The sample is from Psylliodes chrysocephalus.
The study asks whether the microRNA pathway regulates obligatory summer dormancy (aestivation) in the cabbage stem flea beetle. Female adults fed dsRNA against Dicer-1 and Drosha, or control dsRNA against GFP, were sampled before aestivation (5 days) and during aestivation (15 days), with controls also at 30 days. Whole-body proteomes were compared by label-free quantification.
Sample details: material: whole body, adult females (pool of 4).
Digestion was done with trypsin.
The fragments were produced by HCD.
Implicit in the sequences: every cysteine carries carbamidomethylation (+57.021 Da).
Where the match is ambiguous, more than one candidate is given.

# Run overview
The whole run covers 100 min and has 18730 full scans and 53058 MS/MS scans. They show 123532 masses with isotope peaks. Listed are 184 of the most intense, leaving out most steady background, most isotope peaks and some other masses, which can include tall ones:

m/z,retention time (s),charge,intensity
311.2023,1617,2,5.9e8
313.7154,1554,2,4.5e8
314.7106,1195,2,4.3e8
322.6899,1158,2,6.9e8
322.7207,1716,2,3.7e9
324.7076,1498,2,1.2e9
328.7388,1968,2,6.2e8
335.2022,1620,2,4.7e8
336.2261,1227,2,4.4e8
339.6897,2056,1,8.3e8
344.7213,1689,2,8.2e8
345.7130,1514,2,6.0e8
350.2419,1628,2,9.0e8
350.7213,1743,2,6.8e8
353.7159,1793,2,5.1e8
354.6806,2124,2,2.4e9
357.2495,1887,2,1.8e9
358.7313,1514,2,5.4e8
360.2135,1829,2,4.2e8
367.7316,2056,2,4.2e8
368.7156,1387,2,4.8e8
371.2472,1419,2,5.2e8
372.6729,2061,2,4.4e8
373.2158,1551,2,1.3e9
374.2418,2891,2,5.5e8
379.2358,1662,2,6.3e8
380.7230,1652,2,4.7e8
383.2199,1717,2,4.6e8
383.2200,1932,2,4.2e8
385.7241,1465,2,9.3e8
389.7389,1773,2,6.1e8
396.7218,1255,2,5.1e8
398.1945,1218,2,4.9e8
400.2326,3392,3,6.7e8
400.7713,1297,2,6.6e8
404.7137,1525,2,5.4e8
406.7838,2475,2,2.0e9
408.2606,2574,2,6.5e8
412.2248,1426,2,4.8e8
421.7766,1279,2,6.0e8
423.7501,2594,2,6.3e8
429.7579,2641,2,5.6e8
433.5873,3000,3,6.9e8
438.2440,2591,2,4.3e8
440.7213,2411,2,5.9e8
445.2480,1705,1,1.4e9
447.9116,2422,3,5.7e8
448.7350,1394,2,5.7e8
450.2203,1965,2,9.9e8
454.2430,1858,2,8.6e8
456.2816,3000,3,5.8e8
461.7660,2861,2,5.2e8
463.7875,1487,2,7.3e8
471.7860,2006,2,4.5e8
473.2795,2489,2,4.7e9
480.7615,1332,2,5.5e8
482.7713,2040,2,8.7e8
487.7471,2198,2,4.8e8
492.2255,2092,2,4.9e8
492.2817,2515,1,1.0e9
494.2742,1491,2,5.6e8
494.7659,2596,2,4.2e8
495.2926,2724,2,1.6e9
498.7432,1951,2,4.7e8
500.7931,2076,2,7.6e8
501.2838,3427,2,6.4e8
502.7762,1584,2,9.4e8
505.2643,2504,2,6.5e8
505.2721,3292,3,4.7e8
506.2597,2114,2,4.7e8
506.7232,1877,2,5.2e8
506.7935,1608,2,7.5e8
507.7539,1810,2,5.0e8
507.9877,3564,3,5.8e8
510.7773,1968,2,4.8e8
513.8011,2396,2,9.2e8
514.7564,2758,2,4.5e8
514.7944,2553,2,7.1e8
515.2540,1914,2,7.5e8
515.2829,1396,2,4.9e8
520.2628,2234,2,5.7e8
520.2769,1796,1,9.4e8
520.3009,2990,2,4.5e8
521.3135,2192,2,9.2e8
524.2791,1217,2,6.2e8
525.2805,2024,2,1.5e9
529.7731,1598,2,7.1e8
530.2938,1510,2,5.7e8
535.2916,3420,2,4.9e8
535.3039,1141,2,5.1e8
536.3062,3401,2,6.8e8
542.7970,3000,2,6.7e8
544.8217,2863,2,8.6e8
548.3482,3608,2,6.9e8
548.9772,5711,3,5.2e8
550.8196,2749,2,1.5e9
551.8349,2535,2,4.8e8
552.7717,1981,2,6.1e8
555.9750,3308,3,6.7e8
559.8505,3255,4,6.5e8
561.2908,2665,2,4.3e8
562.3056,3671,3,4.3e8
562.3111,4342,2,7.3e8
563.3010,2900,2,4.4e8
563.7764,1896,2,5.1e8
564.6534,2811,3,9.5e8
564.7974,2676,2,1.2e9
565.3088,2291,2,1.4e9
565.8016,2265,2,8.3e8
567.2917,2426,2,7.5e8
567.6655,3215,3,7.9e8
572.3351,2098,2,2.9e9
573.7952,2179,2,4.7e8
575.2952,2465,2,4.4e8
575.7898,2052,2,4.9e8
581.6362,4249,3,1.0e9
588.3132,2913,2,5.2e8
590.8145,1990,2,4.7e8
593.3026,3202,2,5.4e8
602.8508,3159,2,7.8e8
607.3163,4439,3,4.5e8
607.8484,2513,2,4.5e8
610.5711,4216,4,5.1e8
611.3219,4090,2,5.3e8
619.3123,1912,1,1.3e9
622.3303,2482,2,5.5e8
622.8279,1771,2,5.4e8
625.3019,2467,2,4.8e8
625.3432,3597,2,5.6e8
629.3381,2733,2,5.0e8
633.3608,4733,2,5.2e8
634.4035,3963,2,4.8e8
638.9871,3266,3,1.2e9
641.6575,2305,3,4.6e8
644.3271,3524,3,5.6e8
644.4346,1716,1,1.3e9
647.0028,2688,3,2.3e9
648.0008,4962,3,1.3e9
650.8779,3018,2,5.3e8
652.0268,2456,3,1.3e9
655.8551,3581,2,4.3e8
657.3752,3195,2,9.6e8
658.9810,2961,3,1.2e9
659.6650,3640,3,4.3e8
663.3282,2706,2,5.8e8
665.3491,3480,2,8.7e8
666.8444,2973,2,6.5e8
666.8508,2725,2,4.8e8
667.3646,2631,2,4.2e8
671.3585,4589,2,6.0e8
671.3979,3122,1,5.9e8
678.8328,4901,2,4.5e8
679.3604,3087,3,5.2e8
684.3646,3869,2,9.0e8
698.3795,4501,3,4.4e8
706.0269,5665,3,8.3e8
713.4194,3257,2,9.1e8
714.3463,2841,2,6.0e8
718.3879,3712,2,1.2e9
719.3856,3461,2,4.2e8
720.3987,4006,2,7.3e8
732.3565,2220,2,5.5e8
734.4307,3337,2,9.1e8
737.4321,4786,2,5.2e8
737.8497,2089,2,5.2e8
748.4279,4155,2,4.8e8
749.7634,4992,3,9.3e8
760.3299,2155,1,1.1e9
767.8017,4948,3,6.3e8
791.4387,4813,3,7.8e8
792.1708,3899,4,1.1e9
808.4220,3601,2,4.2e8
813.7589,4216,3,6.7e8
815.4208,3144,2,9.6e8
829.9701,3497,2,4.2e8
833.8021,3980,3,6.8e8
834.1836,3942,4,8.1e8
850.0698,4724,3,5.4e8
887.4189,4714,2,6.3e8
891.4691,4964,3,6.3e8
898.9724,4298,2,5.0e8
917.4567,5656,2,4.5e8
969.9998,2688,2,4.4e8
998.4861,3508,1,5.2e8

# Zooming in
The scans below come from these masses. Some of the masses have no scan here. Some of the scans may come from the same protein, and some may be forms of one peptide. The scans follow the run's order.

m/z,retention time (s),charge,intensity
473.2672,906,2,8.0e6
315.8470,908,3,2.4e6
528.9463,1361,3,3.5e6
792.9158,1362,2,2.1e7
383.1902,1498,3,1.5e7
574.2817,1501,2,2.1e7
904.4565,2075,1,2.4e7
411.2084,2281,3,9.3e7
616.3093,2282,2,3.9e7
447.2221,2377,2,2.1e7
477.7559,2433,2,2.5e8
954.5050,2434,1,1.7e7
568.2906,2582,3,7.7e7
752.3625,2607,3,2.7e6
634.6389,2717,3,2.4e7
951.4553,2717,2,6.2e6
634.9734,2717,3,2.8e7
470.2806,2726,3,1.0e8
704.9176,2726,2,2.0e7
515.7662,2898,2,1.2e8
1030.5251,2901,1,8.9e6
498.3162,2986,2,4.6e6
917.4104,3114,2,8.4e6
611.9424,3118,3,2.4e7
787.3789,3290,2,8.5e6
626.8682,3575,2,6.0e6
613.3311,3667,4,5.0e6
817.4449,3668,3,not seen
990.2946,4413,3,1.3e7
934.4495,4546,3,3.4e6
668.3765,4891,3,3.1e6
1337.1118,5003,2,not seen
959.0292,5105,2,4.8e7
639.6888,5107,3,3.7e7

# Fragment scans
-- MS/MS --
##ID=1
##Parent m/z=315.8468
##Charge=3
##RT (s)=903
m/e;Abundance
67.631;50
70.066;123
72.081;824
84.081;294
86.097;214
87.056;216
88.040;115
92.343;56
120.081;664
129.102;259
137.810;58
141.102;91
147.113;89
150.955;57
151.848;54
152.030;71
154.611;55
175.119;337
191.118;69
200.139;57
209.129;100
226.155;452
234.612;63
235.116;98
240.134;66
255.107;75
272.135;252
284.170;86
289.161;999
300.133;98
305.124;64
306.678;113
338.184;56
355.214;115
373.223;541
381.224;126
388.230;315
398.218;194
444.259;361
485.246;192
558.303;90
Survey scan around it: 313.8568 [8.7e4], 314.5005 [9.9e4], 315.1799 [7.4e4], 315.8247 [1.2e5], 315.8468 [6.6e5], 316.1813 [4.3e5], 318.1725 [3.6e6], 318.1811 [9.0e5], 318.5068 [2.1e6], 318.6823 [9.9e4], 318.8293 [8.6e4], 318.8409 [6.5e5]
Best match: KPFANVNR (99%)
Source protein: Elongation factor 1-gamma (PSYICH_LOCUS10838, A0A9P0D676)
Fragment ions:
ion	m/z
y2	289.16
Imm-V	72.08
Imm-F	120.08
b3	373.22
b2	226.16
b4	444.26
y1	175.12
y3	388.23
Imm-K-NH3	84.08
y2-NH3	272.14
Imm-N	87.06
y4-NH3	485.25
Imm-P	70.07
b3-H2O	355.21
b2-NH3	209.13
b5	558.30

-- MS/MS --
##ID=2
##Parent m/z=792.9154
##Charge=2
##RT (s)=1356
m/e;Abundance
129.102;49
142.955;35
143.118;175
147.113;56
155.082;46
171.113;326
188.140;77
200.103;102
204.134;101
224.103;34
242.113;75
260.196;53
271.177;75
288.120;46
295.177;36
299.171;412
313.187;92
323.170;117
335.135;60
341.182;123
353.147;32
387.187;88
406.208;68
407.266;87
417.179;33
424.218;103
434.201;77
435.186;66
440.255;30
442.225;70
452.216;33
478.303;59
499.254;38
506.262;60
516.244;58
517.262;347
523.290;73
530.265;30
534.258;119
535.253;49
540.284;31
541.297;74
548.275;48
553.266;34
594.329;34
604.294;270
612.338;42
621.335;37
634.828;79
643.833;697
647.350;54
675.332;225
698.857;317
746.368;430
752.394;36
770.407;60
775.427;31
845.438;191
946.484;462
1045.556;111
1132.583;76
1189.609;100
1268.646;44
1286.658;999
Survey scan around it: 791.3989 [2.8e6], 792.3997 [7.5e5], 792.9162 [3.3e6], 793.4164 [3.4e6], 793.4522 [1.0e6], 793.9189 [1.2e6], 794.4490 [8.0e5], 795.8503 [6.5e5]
Best match: VAQPGSVTVAASPSEGK (99%)
Source protein: Elongation factor 1-gamma (PSYICH_LOCUS10838, A0A9P0D676)
Fragment ions:
ion	m/z
y14	1286.66
y14^2+	643.83
y10	946.48
y8	746.37
b3	299.17
y5	517.26
b2	171.11
y15-H2O^2+	698.86
y6	604.29
y7	675.33
y9	845.44
a2	143.12
internal PGSV	341.18
y11	1045.56
internal AQ	200.10
y2	204.13
y13	1189.61
y14-H2O^2+	634.83
y12	1132.58
internal PGS	242.11
a3	271.18
internal PGSVTV	541.30
y1	147.11
y1-H2O	129.10
internal PG	155.08
y14-H2O	1268.65
y5-H2O	499.25
b7-H2O	621.34
internal PGS-H2O	224.10

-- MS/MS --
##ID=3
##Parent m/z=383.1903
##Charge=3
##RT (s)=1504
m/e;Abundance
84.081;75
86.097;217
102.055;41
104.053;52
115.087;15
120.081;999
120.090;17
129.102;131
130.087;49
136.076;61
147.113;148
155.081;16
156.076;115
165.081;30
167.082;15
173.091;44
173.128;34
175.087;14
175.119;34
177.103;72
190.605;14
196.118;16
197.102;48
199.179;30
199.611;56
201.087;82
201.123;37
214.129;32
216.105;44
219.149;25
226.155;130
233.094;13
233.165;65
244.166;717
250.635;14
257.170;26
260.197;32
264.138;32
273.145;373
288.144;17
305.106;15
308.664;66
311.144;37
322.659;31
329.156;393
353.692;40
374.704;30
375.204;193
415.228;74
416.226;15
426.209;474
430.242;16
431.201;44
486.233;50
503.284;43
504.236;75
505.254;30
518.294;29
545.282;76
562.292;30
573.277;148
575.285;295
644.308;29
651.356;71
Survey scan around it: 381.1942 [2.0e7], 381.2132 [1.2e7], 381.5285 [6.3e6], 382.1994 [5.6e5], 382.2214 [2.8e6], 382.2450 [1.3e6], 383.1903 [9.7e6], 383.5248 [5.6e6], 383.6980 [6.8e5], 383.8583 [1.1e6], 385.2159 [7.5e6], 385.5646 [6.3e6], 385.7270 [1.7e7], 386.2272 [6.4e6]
Best match: GRDPFAEMPK (99%)
Source protein: Elongation factor 1-gamma (PSYICH_LOCUS10838, A0A9P0D676)
Fragment ions:
ion	m/z
Imm-F	120.08
y2	244.17
b4	426.21
b3	329.16
y5	575.29
y3	375.20
y1	147.11
b5	573.28
y1-H2O	129.10
y2-H2O	226.16
b3-H2O^2+	156.08
internal AE	201.09
a5	545.28
Imm-K-NH3	84.08
Imm-M	104.05
y4-H2O	486.23
y1-NH3	130.09
b2-NH3	197.10
internal AE-CO	173.09
Imm-E	102.06
b3-H2O	311.14
b2	214.13
b6^2+	322.66
b3^2+	165.08
b6	644.31
y5^2+	288.14
b2-H2O	196.12

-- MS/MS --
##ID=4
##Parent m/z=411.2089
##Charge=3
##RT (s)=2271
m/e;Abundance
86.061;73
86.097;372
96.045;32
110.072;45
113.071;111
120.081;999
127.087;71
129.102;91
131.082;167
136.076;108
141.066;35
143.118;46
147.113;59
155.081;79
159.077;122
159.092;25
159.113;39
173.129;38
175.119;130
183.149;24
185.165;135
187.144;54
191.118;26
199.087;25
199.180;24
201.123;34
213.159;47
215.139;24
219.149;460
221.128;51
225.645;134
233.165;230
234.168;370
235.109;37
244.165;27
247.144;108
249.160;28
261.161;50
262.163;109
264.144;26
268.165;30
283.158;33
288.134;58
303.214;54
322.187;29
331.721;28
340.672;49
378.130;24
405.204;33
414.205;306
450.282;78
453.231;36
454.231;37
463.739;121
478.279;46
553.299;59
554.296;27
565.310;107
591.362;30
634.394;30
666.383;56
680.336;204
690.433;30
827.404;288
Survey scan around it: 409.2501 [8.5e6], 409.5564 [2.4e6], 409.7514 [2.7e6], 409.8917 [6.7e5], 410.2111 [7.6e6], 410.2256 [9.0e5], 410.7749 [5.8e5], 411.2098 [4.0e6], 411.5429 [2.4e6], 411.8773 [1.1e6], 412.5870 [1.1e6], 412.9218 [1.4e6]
Best match: GTFVFDDFKR (99%)
Source protein: Elongation factor 1-gamma (PSYICH_LOCUS10838, A0A9P0D676)
Fragment ions:
ion	m/z
Imm-F	120.08
internal FV-CO	219.15
y6^2+	414.21
y6	827.40
y5	680.34
a2	131.08
y3^2+	225.65
y1	175.12
b2	159.08
y7^2+	463.74
internal FV	247.14
y4	565.31
y3	450.28
b3-H2O	288.13
y2	303.21
y5^2+	340.67
b2-H2O	141.07
prec-H2O^3+	405.20
y4^2+	283.16
internal FDD	378.13

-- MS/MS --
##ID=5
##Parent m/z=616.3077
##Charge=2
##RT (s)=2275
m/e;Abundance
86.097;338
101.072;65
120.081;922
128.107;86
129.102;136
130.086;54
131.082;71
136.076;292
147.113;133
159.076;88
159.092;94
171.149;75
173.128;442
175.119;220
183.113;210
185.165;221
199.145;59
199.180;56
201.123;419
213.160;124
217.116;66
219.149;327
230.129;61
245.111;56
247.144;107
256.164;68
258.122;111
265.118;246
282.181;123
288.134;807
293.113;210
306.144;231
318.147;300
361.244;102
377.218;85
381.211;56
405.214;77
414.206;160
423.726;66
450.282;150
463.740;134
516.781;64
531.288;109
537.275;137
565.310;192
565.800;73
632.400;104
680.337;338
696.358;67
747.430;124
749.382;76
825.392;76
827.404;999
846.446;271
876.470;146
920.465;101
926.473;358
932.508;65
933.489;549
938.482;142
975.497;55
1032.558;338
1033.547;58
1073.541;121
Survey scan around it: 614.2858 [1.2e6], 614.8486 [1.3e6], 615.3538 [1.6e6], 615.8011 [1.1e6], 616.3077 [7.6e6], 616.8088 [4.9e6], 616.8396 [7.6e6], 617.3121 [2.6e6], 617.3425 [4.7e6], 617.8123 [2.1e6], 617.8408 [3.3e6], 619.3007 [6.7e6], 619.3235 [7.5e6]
Same neutral mass as scan 4, in a different charge state and at about the same time. The peaks in common include that scan's b2, y1, y3, y4, y5, y6, y6^2+ and y7^2+.
Best match: GTFVFDDFKR (99%)
Source protein: Elongation factor 1-gamma (PSYICH_LOCUS10838, A0A9P0D676)
Fragment ions:
ion	m/z
y6	827.40
Imm-F	120.08
b3-H2O	288.13
y7	926.47
y5	680.34
internal FV-CO	219.15
b3	306.14
y1	175.12
y4	565.31
y6^2+	414.21
y3	450.28
y8^2+	537.28
y7^2+	463.74
y8	1073.54
internal FV	247.14
b2	159.08
a4	377.22
b4	405.21
a2	131.08

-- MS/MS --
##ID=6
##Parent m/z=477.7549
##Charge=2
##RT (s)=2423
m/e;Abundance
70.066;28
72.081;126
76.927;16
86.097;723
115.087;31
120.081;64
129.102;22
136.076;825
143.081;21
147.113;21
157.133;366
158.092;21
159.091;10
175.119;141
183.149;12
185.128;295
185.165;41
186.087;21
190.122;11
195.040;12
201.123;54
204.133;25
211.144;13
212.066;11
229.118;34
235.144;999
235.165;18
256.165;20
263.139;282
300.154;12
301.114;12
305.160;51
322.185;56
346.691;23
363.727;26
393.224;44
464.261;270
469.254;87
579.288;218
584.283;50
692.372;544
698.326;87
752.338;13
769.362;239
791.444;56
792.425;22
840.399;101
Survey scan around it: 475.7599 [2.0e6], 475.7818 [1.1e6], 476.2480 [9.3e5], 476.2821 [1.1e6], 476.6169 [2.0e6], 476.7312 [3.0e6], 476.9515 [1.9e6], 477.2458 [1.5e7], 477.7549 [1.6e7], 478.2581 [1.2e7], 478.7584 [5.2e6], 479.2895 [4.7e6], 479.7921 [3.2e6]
Best match: YVLDAAFR (99%)
Source protein: Elongation factor 1-gamma (PSYICH_LOCUS10838, A0A9P0D676)
Fragment ions:
ion	m/z
a2	235.14
Imm-Y	136.08
Imm-L/I	86.10
y6	692.37
b2	263.14
y4	464.26
y5	579.29
y1	175.12
Imm-V	72.08
Imm-F	120.08
y7	791.44
y2	322.19
internal LD-CO	201.12
y2-NH3	305.16
y3	393.22
internal LD	229.12
internal AA-CO	115.09
y6^2+	346.69
internal AA	143.08
y1-NH3	158.09
internal LDA	300.15
Another precursor seems to contribute: LAANDFFR (2+), giving b2 185.13, b3 256.17, y3 469.25, y4 584.28, y5 698.33, y6 769.36, y7 840.40

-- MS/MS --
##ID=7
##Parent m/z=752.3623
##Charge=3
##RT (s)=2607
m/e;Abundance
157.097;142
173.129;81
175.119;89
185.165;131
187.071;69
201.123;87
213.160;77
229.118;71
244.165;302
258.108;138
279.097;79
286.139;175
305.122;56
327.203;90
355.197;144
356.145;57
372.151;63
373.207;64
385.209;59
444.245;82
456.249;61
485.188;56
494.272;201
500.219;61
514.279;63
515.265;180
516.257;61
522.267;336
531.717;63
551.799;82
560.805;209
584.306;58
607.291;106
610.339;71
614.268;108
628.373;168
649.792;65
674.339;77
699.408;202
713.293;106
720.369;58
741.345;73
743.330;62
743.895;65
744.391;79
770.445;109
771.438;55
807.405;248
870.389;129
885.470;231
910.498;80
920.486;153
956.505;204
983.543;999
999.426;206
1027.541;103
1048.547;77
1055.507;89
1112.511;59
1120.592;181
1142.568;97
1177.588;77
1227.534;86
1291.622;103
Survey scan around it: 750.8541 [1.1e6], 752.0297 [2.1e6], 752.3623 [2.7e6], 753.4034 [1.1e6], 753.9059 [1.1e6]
Best match: KEQEPEEELDAADAALAAEPK via the M+1 peak (99%)
Source protein: Elongation factor 1-gamma (PSYICH_LOCUS10838, A0A9P0D676)
Fragment ions:
ion	m/z
y2	244.17
y9	885.47
b8	999.43
y10	956.51
y7	699.41
y6	628.37
y3-H2O	355.20
internal DAA	258.11
b7	870.39
y8	770.45
b10^2+	614.27
y11	1027.54
y12	1142.57
internal AALA	327.20
b10	1227.53
y4	444.25
b6	741.35
b11^2+	649.79
y3	373.21
y11^2+	514.28
b8^2+	500.22
b9	1112.51
internal LAAE	385.21
internal EPE	356.15
internal EPEE	485.19

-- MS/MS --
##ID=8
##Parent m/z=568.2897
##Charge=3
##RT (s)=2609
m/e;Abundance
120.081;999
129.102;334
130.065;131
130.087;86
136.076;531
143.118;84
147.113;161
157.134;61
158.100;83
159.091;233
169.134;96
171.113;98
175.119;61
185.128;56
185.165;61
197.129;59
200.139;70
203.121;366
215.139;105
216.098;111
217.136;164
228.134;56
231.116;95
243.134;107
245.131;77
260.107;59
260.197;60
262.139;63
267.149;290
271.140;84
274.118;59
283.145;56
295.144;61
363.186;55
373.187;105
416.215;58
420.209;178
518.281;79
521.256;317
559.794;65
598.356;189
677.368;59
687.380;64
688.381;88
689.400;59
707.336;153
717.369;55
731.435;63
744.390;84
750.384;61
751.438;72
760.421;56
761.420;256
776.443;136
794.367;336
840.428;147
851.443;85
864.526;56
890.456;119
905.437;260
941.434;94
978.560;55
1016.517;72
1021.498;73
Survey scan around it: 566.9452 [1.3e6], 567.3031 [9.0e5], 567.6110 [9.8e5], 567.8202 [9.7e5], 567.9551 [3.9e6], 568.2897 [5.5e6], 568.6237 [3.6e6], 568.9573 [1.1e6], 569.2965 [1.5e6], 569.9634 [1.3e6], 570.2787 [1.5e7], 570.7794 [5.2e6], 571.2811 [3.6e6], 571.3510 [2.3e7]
Best match: KLVEQYFSWTGTDK via the M+1 peak (99%)
Source protein: Elongation factor 1-gamma (PSYICH_LOCUS10838, A0A9P0D676)
Fragment ions:
ion	m/z
Imm-F	120.08
Imm-Y	136.08
y7	794.37
y1-H2O	129.10
y5	521.26
b6	761.42
Imm-W	159.09
b5	598.36
y4	420.21
y1	147.11
y6	707.34
y8	941.43
y1-NH3	130.09
b6-NH3	744.39
y2	262.14
internal SW	274.12
y3	363.19

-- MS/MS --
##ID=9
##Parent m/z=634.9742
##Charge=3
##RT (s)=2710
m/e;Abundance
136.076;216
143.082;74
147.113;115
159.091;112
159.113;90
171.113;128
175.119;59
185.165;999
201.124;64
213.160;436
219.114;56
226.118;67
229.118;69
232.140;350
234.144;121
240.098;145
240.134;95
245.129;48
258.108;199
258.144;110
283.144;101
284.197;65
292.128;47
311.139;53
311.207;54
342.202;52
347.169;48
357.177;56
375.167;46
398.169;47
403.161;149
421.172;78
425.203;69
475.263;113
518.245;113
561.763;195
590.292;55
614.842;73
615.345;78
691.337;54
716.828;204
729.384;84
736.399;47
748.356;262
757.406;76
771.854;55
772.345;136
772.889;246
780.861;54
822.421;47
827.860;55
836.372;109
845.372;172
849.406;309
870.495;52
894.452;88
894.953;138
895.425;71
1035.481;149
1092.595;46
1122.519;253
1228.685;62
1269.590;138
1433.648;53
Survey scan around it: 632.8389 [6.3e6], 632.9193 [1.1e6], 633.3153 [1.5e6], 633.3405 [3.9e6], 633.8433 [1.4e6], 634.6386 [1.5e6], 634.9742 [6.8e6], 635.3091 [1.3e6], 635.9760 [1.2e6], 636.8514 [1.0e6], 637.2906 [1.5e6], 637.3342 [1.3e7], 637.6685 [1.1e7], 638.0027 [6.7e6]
Best match: LVEQYFSWTGTDKDGR via the M+1 peak (99%)
Source protein: Elongation factor 1-gamma (PSYICH_LOCUS10838, A0A9P0D676)
Fragment ions:
ion	m/z
a2	185.17
b2	213.16
y2	232.14
y8	849.41
y7	748.36
y10	1122.52
Imm-Y	136.08
y12^2+	716.83
internal EQ	258.11
y10^2+	561.76
y14^2+	845.37
internal EQY-H2O	403.16
y9	1035.48
internal EQ-H2O	240.10
y11	1269.59
y13-NH3^2+	772.35
y4	475.26
y9^2+	518.25
Imm-W	159.09
y14-H2O^2+	836.37
internal YF-CO	283.14
internal EQY	421.17
y8^2+	425.20
internal VE	229.12
internal VE-CO	201.12
y1	175.12
internal VEQ	357.18
y5	590.29
y13-H2O^2+	771.85
y6	691.34
y13^2+	780.86
internal YF	311.14
b3	342.20
y3	347.17
internal YFS	398.17
internal QY	292.13
internal SWT	375.17

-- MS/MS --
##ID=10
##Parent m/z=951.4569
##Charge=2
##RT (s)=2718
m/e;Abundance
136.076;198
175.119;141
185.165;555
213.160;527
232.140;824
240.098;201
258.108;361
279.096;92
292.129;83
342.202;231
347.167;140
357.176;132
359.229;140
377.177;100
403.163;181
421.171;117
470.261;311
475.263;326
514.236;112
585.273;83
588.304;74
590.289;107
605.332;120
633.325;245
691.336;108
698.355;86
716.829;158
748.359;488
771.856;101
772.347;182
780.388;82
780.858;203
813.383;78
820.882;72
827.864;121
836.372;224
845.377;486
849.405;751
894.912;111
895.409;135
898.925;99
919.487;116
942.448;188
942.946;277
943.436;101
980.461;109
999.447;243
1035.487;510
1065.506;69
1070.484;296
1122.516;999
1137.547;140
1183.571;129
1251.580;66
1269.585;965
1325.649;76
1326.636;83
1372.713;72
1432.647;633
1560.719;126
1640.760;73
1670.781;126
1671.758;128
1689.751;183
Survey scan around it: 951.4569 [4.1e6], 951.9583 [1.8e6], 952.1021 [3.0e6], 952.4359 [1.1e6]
Best match: LVEQYFSWTGTDKDGR (99%)
Source protein: Elongation factor 1-gamma (PSYICH_LOCUS10838, A0A9P0D676)
Fragment ions:
ion	m/z
y10	1122.52
y11	1269.59
y2	232.14
y8	849.41
y12	1432.65
a2	185.17
b2	213.16
y9	1035.49
y7	748.36
y14^2+	845.38
internal EQ	258.11
y4	475.26
b4	470.26
prec-NH3^2+	942.95
b5	633.33
b3	342.20
y14-H2O^2+	836.37
y13^2+	780.86
internal EQ-H2O	240.10
Imm-Y	136.08
prec-H2O^2+	942.45
y14	1689.75
y13-NH3^2+	772.35
internal EQY-H2O	403.16
y12^2+	716.83
y1	175.12
y3	347.17
y15^2+ 13C	895.41
internal VEQ	357.18
b14	1670.78
y13	1560.72
a5	605.33
internal EQY	421.17
y15^2+	894.91
y6	691.34
y5	590.29
y13-H2O^2+	771.86
internal QY	292.13
b6	780.39
y11-H2O	1251.58

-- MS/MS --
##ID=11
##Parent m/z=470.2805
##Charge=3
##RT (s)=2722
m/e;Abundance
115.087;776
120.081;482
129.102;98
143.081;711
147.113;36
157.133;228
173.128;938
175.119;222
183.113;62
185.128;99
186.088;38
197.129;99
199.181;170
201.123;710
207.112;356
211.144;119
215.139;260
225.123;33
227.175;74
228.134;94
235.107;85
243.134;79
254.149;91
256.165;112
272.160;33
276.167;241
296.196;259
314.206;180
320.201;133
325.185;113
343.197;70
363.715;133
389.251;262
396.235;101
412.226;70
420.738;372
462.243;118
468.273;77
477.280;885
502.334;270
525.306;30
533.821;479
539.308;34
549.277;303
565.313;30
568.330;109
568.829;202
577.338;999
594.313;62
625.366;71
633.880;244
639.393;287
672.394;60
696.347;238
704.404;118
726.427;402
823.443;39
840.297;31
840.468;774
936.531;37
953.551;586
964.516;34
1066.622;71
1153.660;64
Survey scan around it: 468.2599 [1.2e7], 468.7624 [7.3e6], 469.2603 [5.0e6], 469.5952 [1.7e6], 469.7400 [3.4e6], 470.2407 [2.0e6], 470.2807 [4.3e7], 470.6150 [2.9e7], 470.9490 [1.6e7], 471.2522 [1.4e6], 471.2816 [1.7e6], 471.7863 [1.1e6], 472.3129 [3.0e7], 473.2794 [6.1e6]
Best match: AALSILNSHLLTR (99%)
Source protein: Elongation factor 1-gamma (PSYICH_LOCUS10838, A0A9P0D676)
Fragment ions:
ion	m/z
y10^2+	577.34
internal LS-CO	173.13
y8^2+	477.28
a2	115.09
y7	840.47
b2	143.08
internal LS	201.12
y8	953.55
y9^2+	533.82
y6	726.43
y7^2+	420.74
y5	639.39
y4	502.33
y3	389.25
internal LT	215.14
internal LSI-H2O	296.20
y11^2+	633.88
y2	276.17
internal AL-CO	157.13
y1	175.12
y10-NH3^2+	568.83
internal LSI	314.21
internal IL-CO	199.18
y6^2+	363.72
y5^2+	320.20
b4-H2O	325.19
b3	256.17
y10-H2O^2+	568.33
internal LT-H2O	197.13
internal AL	185.13
internal LN	228.13
internal ALS-H2O	254.15
y8-H2O^2+	468.27
internal IL	227.18
y11-NH3^2+	625.37
y7-NH3^2+	412.23
b4	343.20
y10	1153.66
internal LS-H2O	183.11
y7-NH3	823.44
y8-NH3	936.53
internal ALS	272.16
y9-NH3^2+	525.31

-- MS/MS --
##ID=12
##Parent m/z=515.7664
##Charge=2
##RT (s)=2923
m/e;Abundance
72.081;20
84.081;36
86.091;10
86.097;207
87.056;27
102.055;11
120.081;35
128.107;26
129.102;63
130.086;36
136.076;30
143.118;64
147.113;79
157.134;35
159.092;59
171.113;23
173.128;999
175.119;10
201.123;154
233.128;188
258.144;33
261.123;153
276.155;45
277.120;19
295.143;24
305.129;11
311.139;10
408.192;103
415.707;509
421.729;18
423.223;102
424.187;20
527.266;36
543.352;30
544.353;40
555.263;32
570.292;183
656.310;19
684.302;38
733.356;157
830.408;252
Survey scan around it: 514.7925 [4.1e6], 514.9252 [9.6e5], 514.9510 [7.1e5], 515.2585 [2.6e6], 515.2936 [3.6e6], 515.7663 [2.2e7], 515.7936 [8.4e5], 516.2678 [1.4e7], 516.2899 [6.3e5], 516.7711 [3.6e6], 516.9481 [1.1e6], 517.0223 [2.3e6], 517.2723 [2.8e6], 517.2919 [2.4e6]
Best match: SIPYFFEK (99%)
Source protein: Elongation factor 1-gamma (PSYICH_LOCUS10838, A0A9P0D676)
Fragment ions:
ion	m/z
a2	173.13
y6^2+	415.71
y6	830.41
Imm-L/I	86.10
internal PY-CO	233.13
y4	570.29
y5	733.36
b2	201.12
internal PY	261.12
internal PYF	408.19
y3	423.22
y1	147.11
y1-H2O	129.10
y2	276.16
internal PYFFE	684.30
Imm-K-NH3	84.08
y1-NH3	130.09
Imm-F	120.08
y2-H2O	258.14
internal PYFF	555.26
Imm-Y	136.08
internal FF	295.14
internal FFE	424.19
internal FE	277.12
Imm-E	102.06
internal YF	311.14

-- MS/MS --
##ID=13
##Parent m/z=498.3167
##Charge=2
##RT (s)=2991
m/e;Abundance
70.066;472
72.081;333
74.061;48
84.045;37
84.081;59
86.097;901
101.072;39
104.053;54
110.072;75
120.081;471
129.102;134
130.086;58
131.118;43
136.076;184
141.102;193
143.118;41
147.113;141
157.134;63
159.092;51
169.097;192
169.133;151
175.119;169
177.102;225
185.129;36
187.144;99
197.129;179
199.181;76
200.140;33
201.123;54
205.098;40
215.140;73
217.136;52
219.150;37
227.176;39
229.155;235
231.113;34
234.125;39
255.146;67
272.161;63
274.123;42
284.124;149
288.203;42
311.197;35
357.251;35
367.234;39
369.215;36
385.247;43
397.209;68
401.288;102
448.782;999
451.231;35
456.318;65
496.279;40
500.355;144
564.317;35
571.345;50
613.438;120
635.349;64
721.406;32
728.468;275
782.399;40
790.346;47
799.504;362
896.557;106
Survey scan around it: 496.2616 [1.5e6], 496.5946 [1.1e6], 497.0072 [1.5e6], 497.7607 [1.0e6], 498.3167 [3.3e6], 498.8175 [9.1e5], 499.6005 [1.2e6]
Best match: VPADLVLLR (99%)
Source protein: Phospholipid-transporting ATPase (PSYICH_LOCUS10638, A0A9P0GHS3)
Fragment ions:
ion	m/z
y8^2+	448.78
Imm-L/I	86.10
Imm-P	70.07
y7	799.50
Imm-V	72.08
y6	728.47
internal PA-CO	141.10
internal PA	169.10
b2	197.13
y1	175.12
a2	169.13
internal PAD	284.12
y4	500.36
y5	613.44
y8	896.56
y3	401.29
internal LL-CO	199.18
internal PADL	397.21
y2	288.20
b5	496.28
internal LL	227.18

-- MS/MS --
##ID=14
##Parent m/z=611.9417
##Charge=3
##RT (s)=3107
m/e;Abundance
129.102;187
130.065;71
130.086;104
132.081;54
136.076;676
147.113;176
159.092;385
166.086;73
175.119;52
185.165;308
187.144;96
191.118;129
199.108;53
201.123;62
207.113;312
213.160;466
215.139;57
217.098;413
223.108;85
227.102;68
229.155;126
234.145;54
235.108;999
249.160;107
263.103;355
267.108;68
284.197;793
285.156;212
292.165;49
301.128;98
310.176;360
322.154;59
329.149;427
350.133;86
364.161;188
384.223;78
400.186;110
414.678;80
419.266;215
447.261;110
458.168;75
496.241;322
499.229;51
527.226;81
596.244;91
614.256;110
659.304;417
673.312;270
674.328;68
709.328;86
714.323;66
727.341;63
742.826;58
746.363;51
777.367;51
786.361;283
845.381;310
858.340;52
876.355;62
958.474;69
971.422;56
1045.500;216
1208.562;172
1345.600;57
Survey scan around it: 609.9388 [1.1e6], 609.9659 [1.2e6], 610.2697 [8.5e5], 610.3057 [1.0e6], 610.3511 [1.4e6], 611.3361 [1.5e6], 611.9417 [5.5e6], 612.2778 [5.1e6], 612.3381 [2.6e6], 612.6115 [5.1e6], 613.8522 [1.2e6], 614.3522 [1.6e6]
Best match: FDPEHYSIWYGEYK (99%)
Source protein: Elongation factor 1-gamma (PSYICH_LOCUS10838, A0A9P0D676)
Fragment ions:
ion	m/z
a2	235.11
Imm-Y	136.08
y5	659.30
Imm-W	159.09
y2	310.18
b2	263.10
y4	496.24
y6	845.38
y12^2+	786.36
y10^2+	673.31
y8	1045.50
internal PEH	364.16
y1-H2O	129.10
y1	147.11
y9	1208.56
internal PEHYS	614.26
y1-NH3	130.09
internal HY	301.13
internal YGE	350.13
internal PEHY	527.23
y6-NH3^2+	414.68
y7	958.47
internal PE	227.10
internal EH	267.11
internal PEHYSI	727.34
b7	876.36
internal SI	201.12
b8-H2O	971.42
internal PE-CO	199.11
b7-H2O	858.34
y2-H2O	292.17

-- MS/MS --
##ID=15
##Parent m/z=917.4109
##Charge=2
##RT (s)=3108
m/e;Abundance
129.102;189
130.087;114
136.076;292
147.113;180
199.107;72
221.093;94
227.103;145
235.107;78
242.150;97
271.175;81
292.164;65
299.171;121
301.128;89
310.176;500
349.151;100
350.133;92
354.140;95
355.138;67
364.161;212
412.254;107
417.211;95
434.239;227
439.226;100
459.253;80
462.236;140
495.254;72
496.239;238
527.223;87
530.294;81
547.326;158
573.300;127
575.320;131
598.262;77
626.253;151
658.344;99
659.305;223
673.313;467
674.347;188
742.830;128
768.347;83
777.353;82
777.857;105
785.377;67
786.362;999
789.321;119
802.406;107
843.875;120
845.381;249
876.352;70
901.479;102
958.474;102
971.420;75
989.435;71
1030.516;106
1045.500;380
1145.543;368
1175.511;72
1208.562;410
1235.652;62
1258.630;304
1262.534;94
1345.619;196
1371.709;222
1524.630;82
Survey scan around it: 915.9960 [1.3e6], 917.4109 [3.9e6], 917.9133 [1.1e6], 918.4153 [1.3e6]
Same neutral mass as scan 14, at another charge and at about the same time. Recurring here: that scan's y4, y5, y6, y7, y8, y9, y10^2+ and y12^2+.
Best match: FDPEHYSIWYGEYK (99%)
Source protein: Elongation factor 1-gamma (PSYICH_LOCUS10838, A0A9P0D676)
Fragment ions:
ion	m/z
y12^2+	786.36
y2	310.18
y10^2+	673.31
y9	1208.56
y8	1045.50
Imm-Y	136.08
y6	845.38
y4	496.24
y5	659.31
internal PEH	364.16
y10	1345.62
y1-H2O	129.10
y1	147.11
b5	626.25
internal PE	227.10
y13^2+	843.88
b6	789.32
y1-NH3	130.09
y12-NH3^2+	777.86
y7	958.47
internal YGE	350.13
internal HY	301.13
internal PEHY	527.22
y12-H2O^2+	777.35
b12	1524.63
a2	235.11
a5	598.26
b8-H2O	971.42
b9	1175.51
internal PE-CO	199.11
b8	989.44
b7	876.35
y2-H2O	292.16
Another precursor seems to contribute: YGAGLLIDEVQTGGGPTGK (2+), giving b2 221.09, b4 349.15, y5 459.25, b5 462.24, y7 573.30, b6 575.32, y8 674.35, y9 802.41, y10 901.48, y11 1030.52, y12 1145.54, y13 1258.63, y14 1371.71

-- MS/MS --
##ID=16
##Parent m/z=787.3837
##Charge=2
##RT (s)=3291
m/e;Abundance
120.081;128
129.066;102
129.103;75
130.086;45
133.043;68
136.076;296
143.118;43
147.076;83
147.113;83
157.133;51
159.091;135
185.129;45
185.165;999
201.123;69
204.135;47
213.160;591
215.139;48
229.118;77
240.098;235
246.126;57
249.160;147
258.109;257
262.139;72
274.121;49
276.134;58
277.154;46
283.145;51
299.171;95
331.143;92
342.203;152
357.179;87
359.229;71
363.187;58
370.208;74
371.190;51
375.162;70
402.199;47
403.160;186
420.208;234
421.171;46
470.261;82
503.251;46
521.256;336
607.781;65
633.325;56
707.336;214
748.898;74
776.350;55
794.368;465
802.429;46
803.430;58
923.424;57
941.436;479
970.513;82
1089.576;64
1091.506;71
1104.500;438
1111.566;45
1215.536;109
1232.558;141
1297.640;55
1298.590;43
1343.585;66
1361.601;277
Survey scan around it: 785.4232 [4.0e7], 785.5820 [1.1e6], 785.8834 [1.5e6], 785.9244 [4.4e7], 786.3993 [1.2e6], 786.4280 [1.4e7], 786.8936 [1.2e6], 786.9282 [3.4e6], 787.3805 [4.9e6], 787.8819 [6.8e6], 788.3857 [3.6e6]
Compared with scan 10, the neutral mass is about 328.15 Da lighter. Shared peaks include that scan's b2, b3, b4 and b5. Shifted by that mass: that scan's y4 to 147.11 (y1 here), y5 to 262.14 (y2 here), y6 to 363.19 (y3 here), y7 to 420.21 (y4 here), y8 to 521.26 (y5 here).
Best match: LVEQYFSWTGTDK (99%)
Source protein: Elongation factor 1-gamma (PSYICH_LOCUS10838, A0A9P0D676)
Fragment ions:
ion	m/z
a2	185.17
b2	213.16
y8	941.44
y7	794.37
y9	1104.50
y5	521.26
Imm-Y	136.08
y11	1361.60
internal EQ	258.11
internal EQ-H2O	240.10
y4	420.21
y6	707.34
internal EQY-H2O	403.16
b3	342.20
y10	1232.56
Imm-W	159.09
Imm-F	120.08
y10-NH3	1215.54
internal VEQ	357.18
y1	147.11
b4	470.26
internal VE	229.12
y1-H2O	129.10
y2	262.14
internal VE-CO	201.12
y11-H2O	1343.59
y10-H2O^2+	607.78
y3	363.19
internal SW-CO	246.13
y8-H2O	923.42
b5	633.33
y7-H2O	776.35
internal SW	274.12
y4-H2O	402.20
internal EQY	421.17
y5-H2O	503.25
y1-NH3	130.09

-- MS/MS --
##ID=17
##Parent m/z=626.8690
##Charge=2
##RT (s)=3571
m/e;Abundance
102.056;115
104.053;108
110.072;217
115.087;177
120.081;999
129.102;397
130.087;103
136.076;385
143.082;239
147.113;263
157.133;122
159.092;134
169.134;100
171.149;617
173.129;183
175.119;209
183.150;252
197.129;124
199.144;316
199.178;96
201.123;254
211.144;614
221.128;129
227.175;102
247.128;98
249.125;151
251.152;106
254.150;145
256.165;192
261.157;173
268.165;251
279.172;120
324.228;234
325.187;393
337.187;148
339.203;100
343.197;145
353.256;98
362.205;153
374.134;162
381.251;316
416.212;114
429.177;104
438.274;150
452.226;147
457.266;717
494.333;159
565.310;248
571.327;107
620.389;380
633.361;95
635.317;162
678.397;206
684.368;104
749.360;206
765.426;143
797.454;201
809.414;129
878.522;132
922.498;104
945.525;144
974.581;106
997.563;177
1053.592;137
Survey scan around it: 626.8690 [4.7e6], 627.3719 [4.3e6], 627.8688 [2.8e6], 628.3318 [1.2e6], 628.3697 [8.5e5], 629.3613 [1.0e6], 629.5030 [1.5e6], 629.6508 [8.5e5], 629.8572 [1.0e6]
Relative to scan 11, this peptide measures about 156.10 Da lighter. Recurring here: that scan's b2, b3 and b4. Moved by the same mass: scan 11's y7 to 684.37 (y6 here), y8 to 797.45 (y7 here), y10 to 997.56 (y9 here).
Best match: AALSILNSHLLT (75%)
Source protein: Elongation factor 1-gamma (PSYICH_LOCUS10838, A0A9P0D676), if the peptide is right
Fragment ions:
ion	m/z
b4-H2O	325.19
b2	143.08
Imm-H	110.07
y7	797.45
b3	256.17
y9	997.56
a2	115.09
b5-H2O	438.27
b4	343.20
y1-H2O	102.06
y6	684.37

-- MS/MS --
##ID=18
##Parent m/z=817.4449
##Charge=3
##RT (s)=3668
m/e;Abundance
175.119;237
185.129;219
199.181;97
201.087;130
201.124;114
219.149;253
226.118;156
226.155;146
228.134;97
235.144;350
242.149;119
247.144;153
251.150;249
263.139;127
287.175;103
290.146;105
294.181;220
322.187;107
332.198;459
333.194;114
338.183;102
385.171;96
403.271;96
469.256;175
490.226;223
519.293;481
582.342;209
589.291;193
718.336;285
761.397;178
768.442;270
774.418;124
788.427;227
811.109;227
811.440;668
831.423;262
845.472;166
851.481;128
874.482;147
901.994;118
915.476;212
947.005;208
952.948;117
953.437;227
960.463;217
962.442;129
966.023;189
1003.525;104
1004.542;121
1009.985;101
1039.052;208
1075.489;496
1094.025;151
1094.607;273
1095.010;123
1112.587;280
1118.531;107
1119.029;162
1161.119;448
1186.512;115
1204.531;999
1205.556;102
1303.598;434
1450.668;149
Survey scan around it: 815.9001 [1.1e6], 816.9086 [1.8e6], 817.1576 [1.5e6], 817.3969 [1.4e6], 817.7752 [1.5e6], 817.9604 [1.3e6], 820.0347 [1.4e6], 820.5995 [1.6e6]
Best match: KPFANVNRWFTTLINQPQFK via the M+1 peak (90%)
Source protein: Elongation factor 1-gamma (PSYICH_LOCUS10838, A0A9P0D676)
Fragment ions:
ion	m/z
prec-NH3^3+	811.44
y4	519.29
y19^2+	1161.12
y18^2+	1112.59
b13^2+	788.43
prec-H2O^3+	811.11
y2	294.18
y17^2+	1039.05
b16^2+	966.02
y6	761.40
y7	874.48
b2	226.16
y19^3+	774.42
b15^2+	901.99
y16^2+	1003.53

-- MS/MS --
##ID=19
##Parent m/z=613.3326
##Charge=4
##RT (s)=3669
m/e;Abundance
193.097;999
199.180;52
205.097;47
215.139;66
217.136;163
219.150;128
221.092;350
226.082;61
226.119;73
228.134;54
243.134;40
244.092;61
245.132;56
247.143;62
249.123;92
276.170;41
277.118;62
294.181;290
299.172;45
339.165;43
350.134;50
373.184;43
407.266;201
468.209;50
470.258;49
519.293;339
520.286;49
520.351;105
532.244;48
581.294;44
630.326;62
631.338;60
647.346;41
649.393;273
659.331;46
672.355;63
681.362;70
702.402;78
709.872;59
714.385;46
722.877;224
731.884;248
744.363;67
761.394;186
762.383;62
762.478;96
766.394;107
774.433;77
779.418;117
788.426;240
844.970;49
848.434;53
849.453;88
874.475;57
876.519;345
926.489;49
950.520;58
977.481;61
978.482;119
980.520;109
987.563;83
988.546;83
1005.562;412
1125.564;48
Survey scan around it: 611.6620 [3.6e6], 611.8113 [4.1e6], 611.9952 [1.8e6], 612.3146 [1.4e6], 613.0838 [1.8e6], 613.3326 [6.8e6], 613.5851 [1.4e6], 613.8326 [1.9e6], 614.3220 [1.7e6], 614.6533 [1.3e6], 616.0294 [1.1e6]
Best match: KPFANVNRWFTTLINQPQFK via the M+1 peak (90%)
Source protein: Elongation factor 1-gamma (PSYICH_LOCUS10838, A0A9P0D676)
Fragment ions:
ion	m/z
y4	519.29
y2	294.18
b12^2+	731.88
b13^2+	788.43
b12-H2O^2+	722.88
y6	761.39
b13-H2O^2+	779.42
y8	987.56
b11^2+	681.36
y6-NH3	744.36
b11-H2O^2+	672.36
y5-NH3	630.33
y15^3+	631.34
y7	874.48
b14^2+	844.97
y2-H2O	276.17
y5	647.35

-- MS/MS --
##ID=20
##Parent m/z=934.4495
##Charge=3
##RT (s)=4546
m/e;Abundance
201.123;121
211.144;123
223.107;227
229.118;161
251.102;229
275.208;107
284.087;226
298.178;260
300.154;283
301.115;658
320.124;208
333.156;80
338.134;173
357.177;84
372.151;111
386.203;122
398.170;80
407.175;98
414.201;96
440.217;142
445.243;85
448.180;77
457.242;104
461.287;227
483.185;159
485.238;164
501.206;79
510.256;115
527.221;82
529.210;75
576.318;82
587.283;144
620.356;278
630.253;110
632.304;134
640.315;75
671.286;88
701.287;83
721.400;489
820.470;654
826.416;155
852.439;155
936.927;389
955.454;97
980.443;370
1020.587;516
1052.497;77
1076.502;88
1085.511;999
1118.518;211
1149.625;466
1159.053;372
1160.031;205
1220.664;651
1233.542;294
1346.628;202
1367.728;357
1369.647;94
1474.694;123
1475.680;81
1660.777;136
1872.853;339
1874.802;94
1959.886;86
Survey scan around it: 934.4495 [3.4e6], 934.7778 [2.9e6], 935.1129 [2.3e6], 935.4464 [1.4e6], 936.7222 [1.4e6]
Best match: GQDLAFPLSPDWQIDYESYDWKK (90%)
Source protein: Elongation factor 1-gamma (PSYICH_LOCUS10838, A0A9P0D676)
Fragment ions:
ion	m/z
y17^2+	1085.51
b3	301.12
y14^2+	936.93
y18^2+	1159.05
y15^2+	980.44
y14	1872.85
y9	1233.54
internal DLA	300.15
internal PLS	298.18
internal SY	251.10
internal SY-CO	223.11
y3	461.29
b3-NH3	284.09
y8	1118.52
y10	1346.63
b5	485.24
internal DL	229.12
y6	826.42
y12	1660.78
b6	632.30
y11	1474.69
internal PL	211.14
a4	386.20
internal LS	201.12
internal PLSPD	510.26
y2	275.21
a5	457.24
y7	955.45
b4	414.20
y17-H2O^2+	1076.50
y15	1959.89
internal FPLS	445.24
internal QDL	357.18
y4	576.32
internal PDWQI	640.32

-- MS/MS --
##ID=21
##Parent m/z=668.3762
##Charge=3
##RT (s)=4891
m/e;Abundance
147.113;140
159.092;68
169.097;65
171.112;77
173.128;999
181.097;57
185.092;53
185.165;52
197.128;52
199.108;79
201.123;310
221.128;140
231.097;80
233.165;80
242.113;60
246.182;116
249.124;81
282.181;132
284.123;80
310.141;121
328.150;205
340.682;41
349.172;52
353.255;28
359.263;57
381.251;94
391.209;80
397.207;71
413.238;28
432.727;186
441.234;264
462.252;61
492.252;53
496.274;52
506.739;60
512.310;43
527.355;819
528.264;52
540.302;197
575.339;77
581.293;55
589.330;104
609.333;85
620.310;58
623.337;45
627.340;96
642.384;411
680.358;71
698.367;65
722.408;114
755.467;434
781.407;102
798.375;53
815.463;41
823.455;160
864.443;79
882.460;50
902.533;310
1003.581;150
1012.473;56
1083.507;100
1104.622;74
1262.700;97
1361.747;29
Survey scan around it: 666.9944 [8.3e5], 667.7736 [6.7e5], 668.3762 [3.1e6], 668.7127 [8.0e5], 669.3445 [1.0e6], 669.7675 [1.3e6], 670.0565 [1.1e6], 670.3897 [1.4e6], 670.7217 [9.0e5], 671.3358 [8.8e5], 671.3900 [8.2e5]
Best match: no confident match
Some peaks fit a peptide that may have been co-isolated: FGEVHEVVDAVTFLLSDK (3+), giving y1 147.11, y3 349.17, y5 575.34, y6 722.41, b7 798.38, y7 823.46, b9 1012.47, b10 1083.51

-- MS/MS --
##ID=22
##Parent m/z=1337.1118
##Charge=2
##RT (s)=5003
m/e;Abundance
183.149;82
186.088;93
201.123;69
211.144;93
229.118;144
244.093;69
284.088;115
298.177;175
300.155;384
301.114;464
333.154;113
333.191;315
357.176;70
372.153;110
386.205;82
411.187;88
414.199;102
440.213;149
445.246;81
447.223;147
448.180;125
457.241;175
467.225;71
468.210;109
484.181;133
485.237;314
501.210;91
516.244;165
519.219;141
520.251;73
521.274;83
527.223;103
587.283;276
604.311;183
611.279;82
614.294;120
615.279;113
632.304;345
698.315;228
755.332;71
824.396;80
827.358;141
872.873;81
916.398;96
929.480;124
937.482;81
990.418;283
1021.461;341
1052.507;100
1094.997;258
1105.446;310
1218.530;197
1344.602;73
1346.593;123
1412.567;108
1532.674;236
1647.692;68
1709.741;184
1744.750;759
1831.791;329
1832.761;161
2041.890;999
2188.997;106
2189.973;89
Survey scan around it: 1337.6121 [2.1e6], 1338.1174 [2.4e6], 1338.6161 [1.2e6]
Against scan 20, this peptide measures about 128.12 Da lighter. The peaks in common include scan 20's b3, b4, b5 and b6. Moved by the same mass: that scan's y6 to 698.32 (y5 here), y8 to 990.42 (y7 here), y9 to 1105.45 (y8 here), y10 to 1218.53 (y9 here), y11 to 1346.59 (y10 here).
Best match: GQDLAFPLSPDWQIDYESYDWK (99%)
Source protein: Elongation factor 1-gamma (PSYICH_LOCUS10838, A0A9P0D676)
Fragment ions:
ion	m/z
y16	2041.89
y13	1744.75
b3	301.11
internal DLA	300.16
b6	632.30
y16^2+	1021.46
y14	1831.79
y2	333.19
b5	485.24
y8	1105.45
y7	990.42
y17^2+	1095.00
y11	1532.67
y5	698.32
y9	1218.53
a6	604.31
internal PLS	298.18
a5	457.24
internal DLAF	447.22
internal DL	229.12
y6	827.36
b9	929.48
y10	1346.59
b6-H2O	614.29
b3-NH3	284.09
b6-NH3	615.28
b5-NH3	468.21
y17	2189.00
internal PDWQ	527.22
b4	414.20
y14^2+	916.40
b2	186.09
internal PL	211.14
internal PL-CO	183.15
a4	386.21
y4	611.28
internal FPLS	445.25
y13^2+	872.87
internal PDWQID	755.33
b5-H2O	467.23
internal QDL	357.18
internal LS	201.12
internal QD	244.09
y12	1647.69

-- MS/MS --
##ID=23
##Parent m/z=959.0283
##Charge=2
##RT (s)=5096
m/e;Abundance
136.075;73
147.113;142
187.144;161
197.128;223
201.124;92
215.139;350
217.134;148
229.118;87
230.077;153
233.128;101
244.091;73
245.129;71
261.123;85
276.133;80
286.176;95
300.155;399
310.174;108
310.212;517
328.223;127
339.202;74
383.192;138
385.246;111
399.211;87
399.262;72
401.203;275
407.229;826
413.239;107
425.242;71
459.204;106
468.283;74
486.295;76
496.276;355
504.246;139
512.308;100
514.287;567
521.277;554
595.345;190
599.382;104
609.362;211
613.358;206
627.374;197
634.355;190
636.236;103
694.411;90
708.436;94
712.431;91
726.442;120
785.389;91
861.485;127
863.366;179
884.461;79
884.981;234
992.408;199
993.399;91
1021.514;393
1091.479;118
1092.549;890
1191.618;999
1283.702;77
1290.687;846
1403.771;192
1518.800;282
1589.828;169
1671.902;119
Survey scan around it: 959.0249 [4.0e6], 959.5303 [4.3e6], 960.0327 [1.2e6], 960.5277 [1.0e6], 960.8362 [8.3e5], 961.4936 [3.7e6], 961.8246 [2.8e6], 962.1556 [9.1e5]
Best match: LTLADIVVACNLLNPYK (99%)
Source protein: Elongation factor 1-gamma (PSYICH_LOCUS10838, A0A9P0D676)
Fragment ions:
ion	m/z
y10	1191.62
y9	1092.55
y11	1290.69
y3	407.23
b5	514.29
y4	521.28
b3-H2O	310.21
internal LAD	300.16
y8	1021.51
b5-H2O	496.28
b2	215.14
y13	1518.80
internal TLAD	401.20
b2-H2O	197.13
b6-H2O	609.36
b6	627.37
y12	1403.77
y5	634.36
y14	1589.83
a2	187.14
y1	147.11
y4-NH3	504.25
b3	328.22
y7	861.49
b7	726.44
y2	310.17
internal LADI	413.24
internal ACNL	459.20
internal PY-CO	233.13
internal TLA	286.18
internal DI-CO	201.12
internal DI	229.12
internal PY	261.12
b12	1283.70
a5	486.30
Imm-Y	136.08
b4	399.26

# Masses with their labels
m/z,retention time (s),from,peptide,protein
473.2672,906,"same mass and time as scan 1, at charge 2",KPFANVNR,Elongation factor 1-gamma (A0A9P0D676)
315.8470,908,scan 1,KPFANVNR,Elongation factor 1-gamma (A0A9P0D676)
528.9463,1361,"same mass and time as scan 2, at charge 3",VAQPGSVTVAASPSEGK,Elongation factor 1-gamma (A0A9P0D676)
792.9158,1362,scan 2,VAQPGSVTVAASPSEGK,Elongation factor 1-gamma (A0A9P0D676)
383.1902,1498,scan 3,GRDPFAEMPK,Elongation factor 1-gamma (A0A9P0D676)
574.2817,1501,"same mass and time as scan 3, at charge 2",GRDPFAEMPK,Elongation factor 1-gamma (A0A9P0D676)
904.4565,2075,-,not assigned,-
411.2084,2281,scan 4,GTFVFDDFKR,Elongation factor 1-gamma (A0A9P0D676)
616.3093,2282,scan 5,GTFVFDDFKR,Elongation factor 1-gamma (A0A9P0D676)
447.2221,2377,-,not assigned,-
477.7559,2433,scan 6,YVLDAAFR,Elongation factor 1-gamma (A0A9P0D676)
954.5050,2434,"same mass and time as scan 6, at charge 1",YVLDAAFR,Elongation factor 1-gamma (A0A9P0D676)
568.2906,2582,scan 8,KLVEQYFSWTGTDK via the M+1 peak,Elongation factor 1-gamma (A0A9P0D676)
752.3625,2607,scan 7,KEQEPEEELDAADAALAAEPK via the M+1 peak,Elongation factor 1-gamma (A0A9P0D676)
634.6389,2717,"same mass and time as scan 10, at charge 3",LVEQYFSWTGTDKDGR,Elongation factor 1-gamma (A0A9P0D676)
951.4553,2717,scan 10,LVEQYFSWTGTDKDGR,Elongation factor 1-gamma (A0A9P0D676)
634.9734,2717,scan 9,LVEQYFSWTGTDKDGR via the M+1 peak,Elongation factor 1-gamma (A0A9P0D676)
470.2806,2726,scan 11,AALSILNSHLLTR,Elongation factor 1-gamma (A0A9P0D676)
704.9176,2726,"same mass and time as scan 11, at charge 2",AALSILNSHLLTR,Elongation factor 1-gamma (A0A9P0D676)
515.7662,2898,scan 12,SIPYFFEK,Elongation factor 1-gamma (A0A9P0D676)
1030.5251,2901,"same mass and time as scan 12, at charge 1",SIPYFFEK,Elongation factor 1-gamma (A0A9P0D676)
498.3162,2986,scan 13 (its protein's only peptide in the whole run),VPADLVLLR,Phospholipid-transporting ATPase (A0A9P0GHS3) (rests on one peptide)
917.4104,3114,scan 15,FDPEHYSIWYGEYK,Elongation factor 1-gamma (A0A9P0D676)
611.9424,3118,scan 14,FDPEHYSIWYGEYK,Elongation factor 1-gamma (A0A9P0D676)
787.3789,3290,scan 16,LVEQYFSWTGTDK,Elongation factor 1-gamma (A0A9P0D676)
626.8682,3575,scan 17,AALSILNSHLLT (uncertain),"Elongation factor 1-gamma (A0A9P0D676), if the peptide is right"
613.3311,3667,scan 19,KPFANVNRWFTTLINQPQFK via the M+1 peak,Elongation factor 1-gamma (A0A9P0D676)
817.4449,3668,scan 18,KPFANVNRWFTTLINQPQFK via the M+1 peak,Elongation factor 1-gamma (A0A9P0D676)
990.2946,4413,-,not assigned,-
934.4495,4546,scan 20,GQDLAFPLSPDWQIDYESYDWKK,Elongation factor 1-gamma (A0A9P0D676)
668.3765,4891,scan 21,not assigned,-
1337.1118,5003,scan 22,GQDLAFPLSPDWQIDYESYDWK,Elongation factor 1-gamma (A0A9P0D676)
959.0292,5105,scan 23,LTLADIVVACNLLNPYK,Elongation factor 1-gamma (A0A9P0D676)
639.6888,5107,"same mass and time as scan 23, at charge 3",LTLADIVVACNLLNPYK,Elongation factor 1-gamma (A0A9P0D676)

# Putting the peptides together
- Scans 1, 2, 3, 4, 5, 6, 7, 8, 9, 10, 11, 12, 14, 15, 16, 18, 19, 20, 22 and 23: 16 peptides of Elongation factor 1-gamma (PSYICH_LOCUS10838, A0A9P0D676). These scans cover residues 137-149, 157-201, 213-229, 248-288, 298-319, 371-393 and 403-419 of its 428 residues. Scan 17 may belong here too.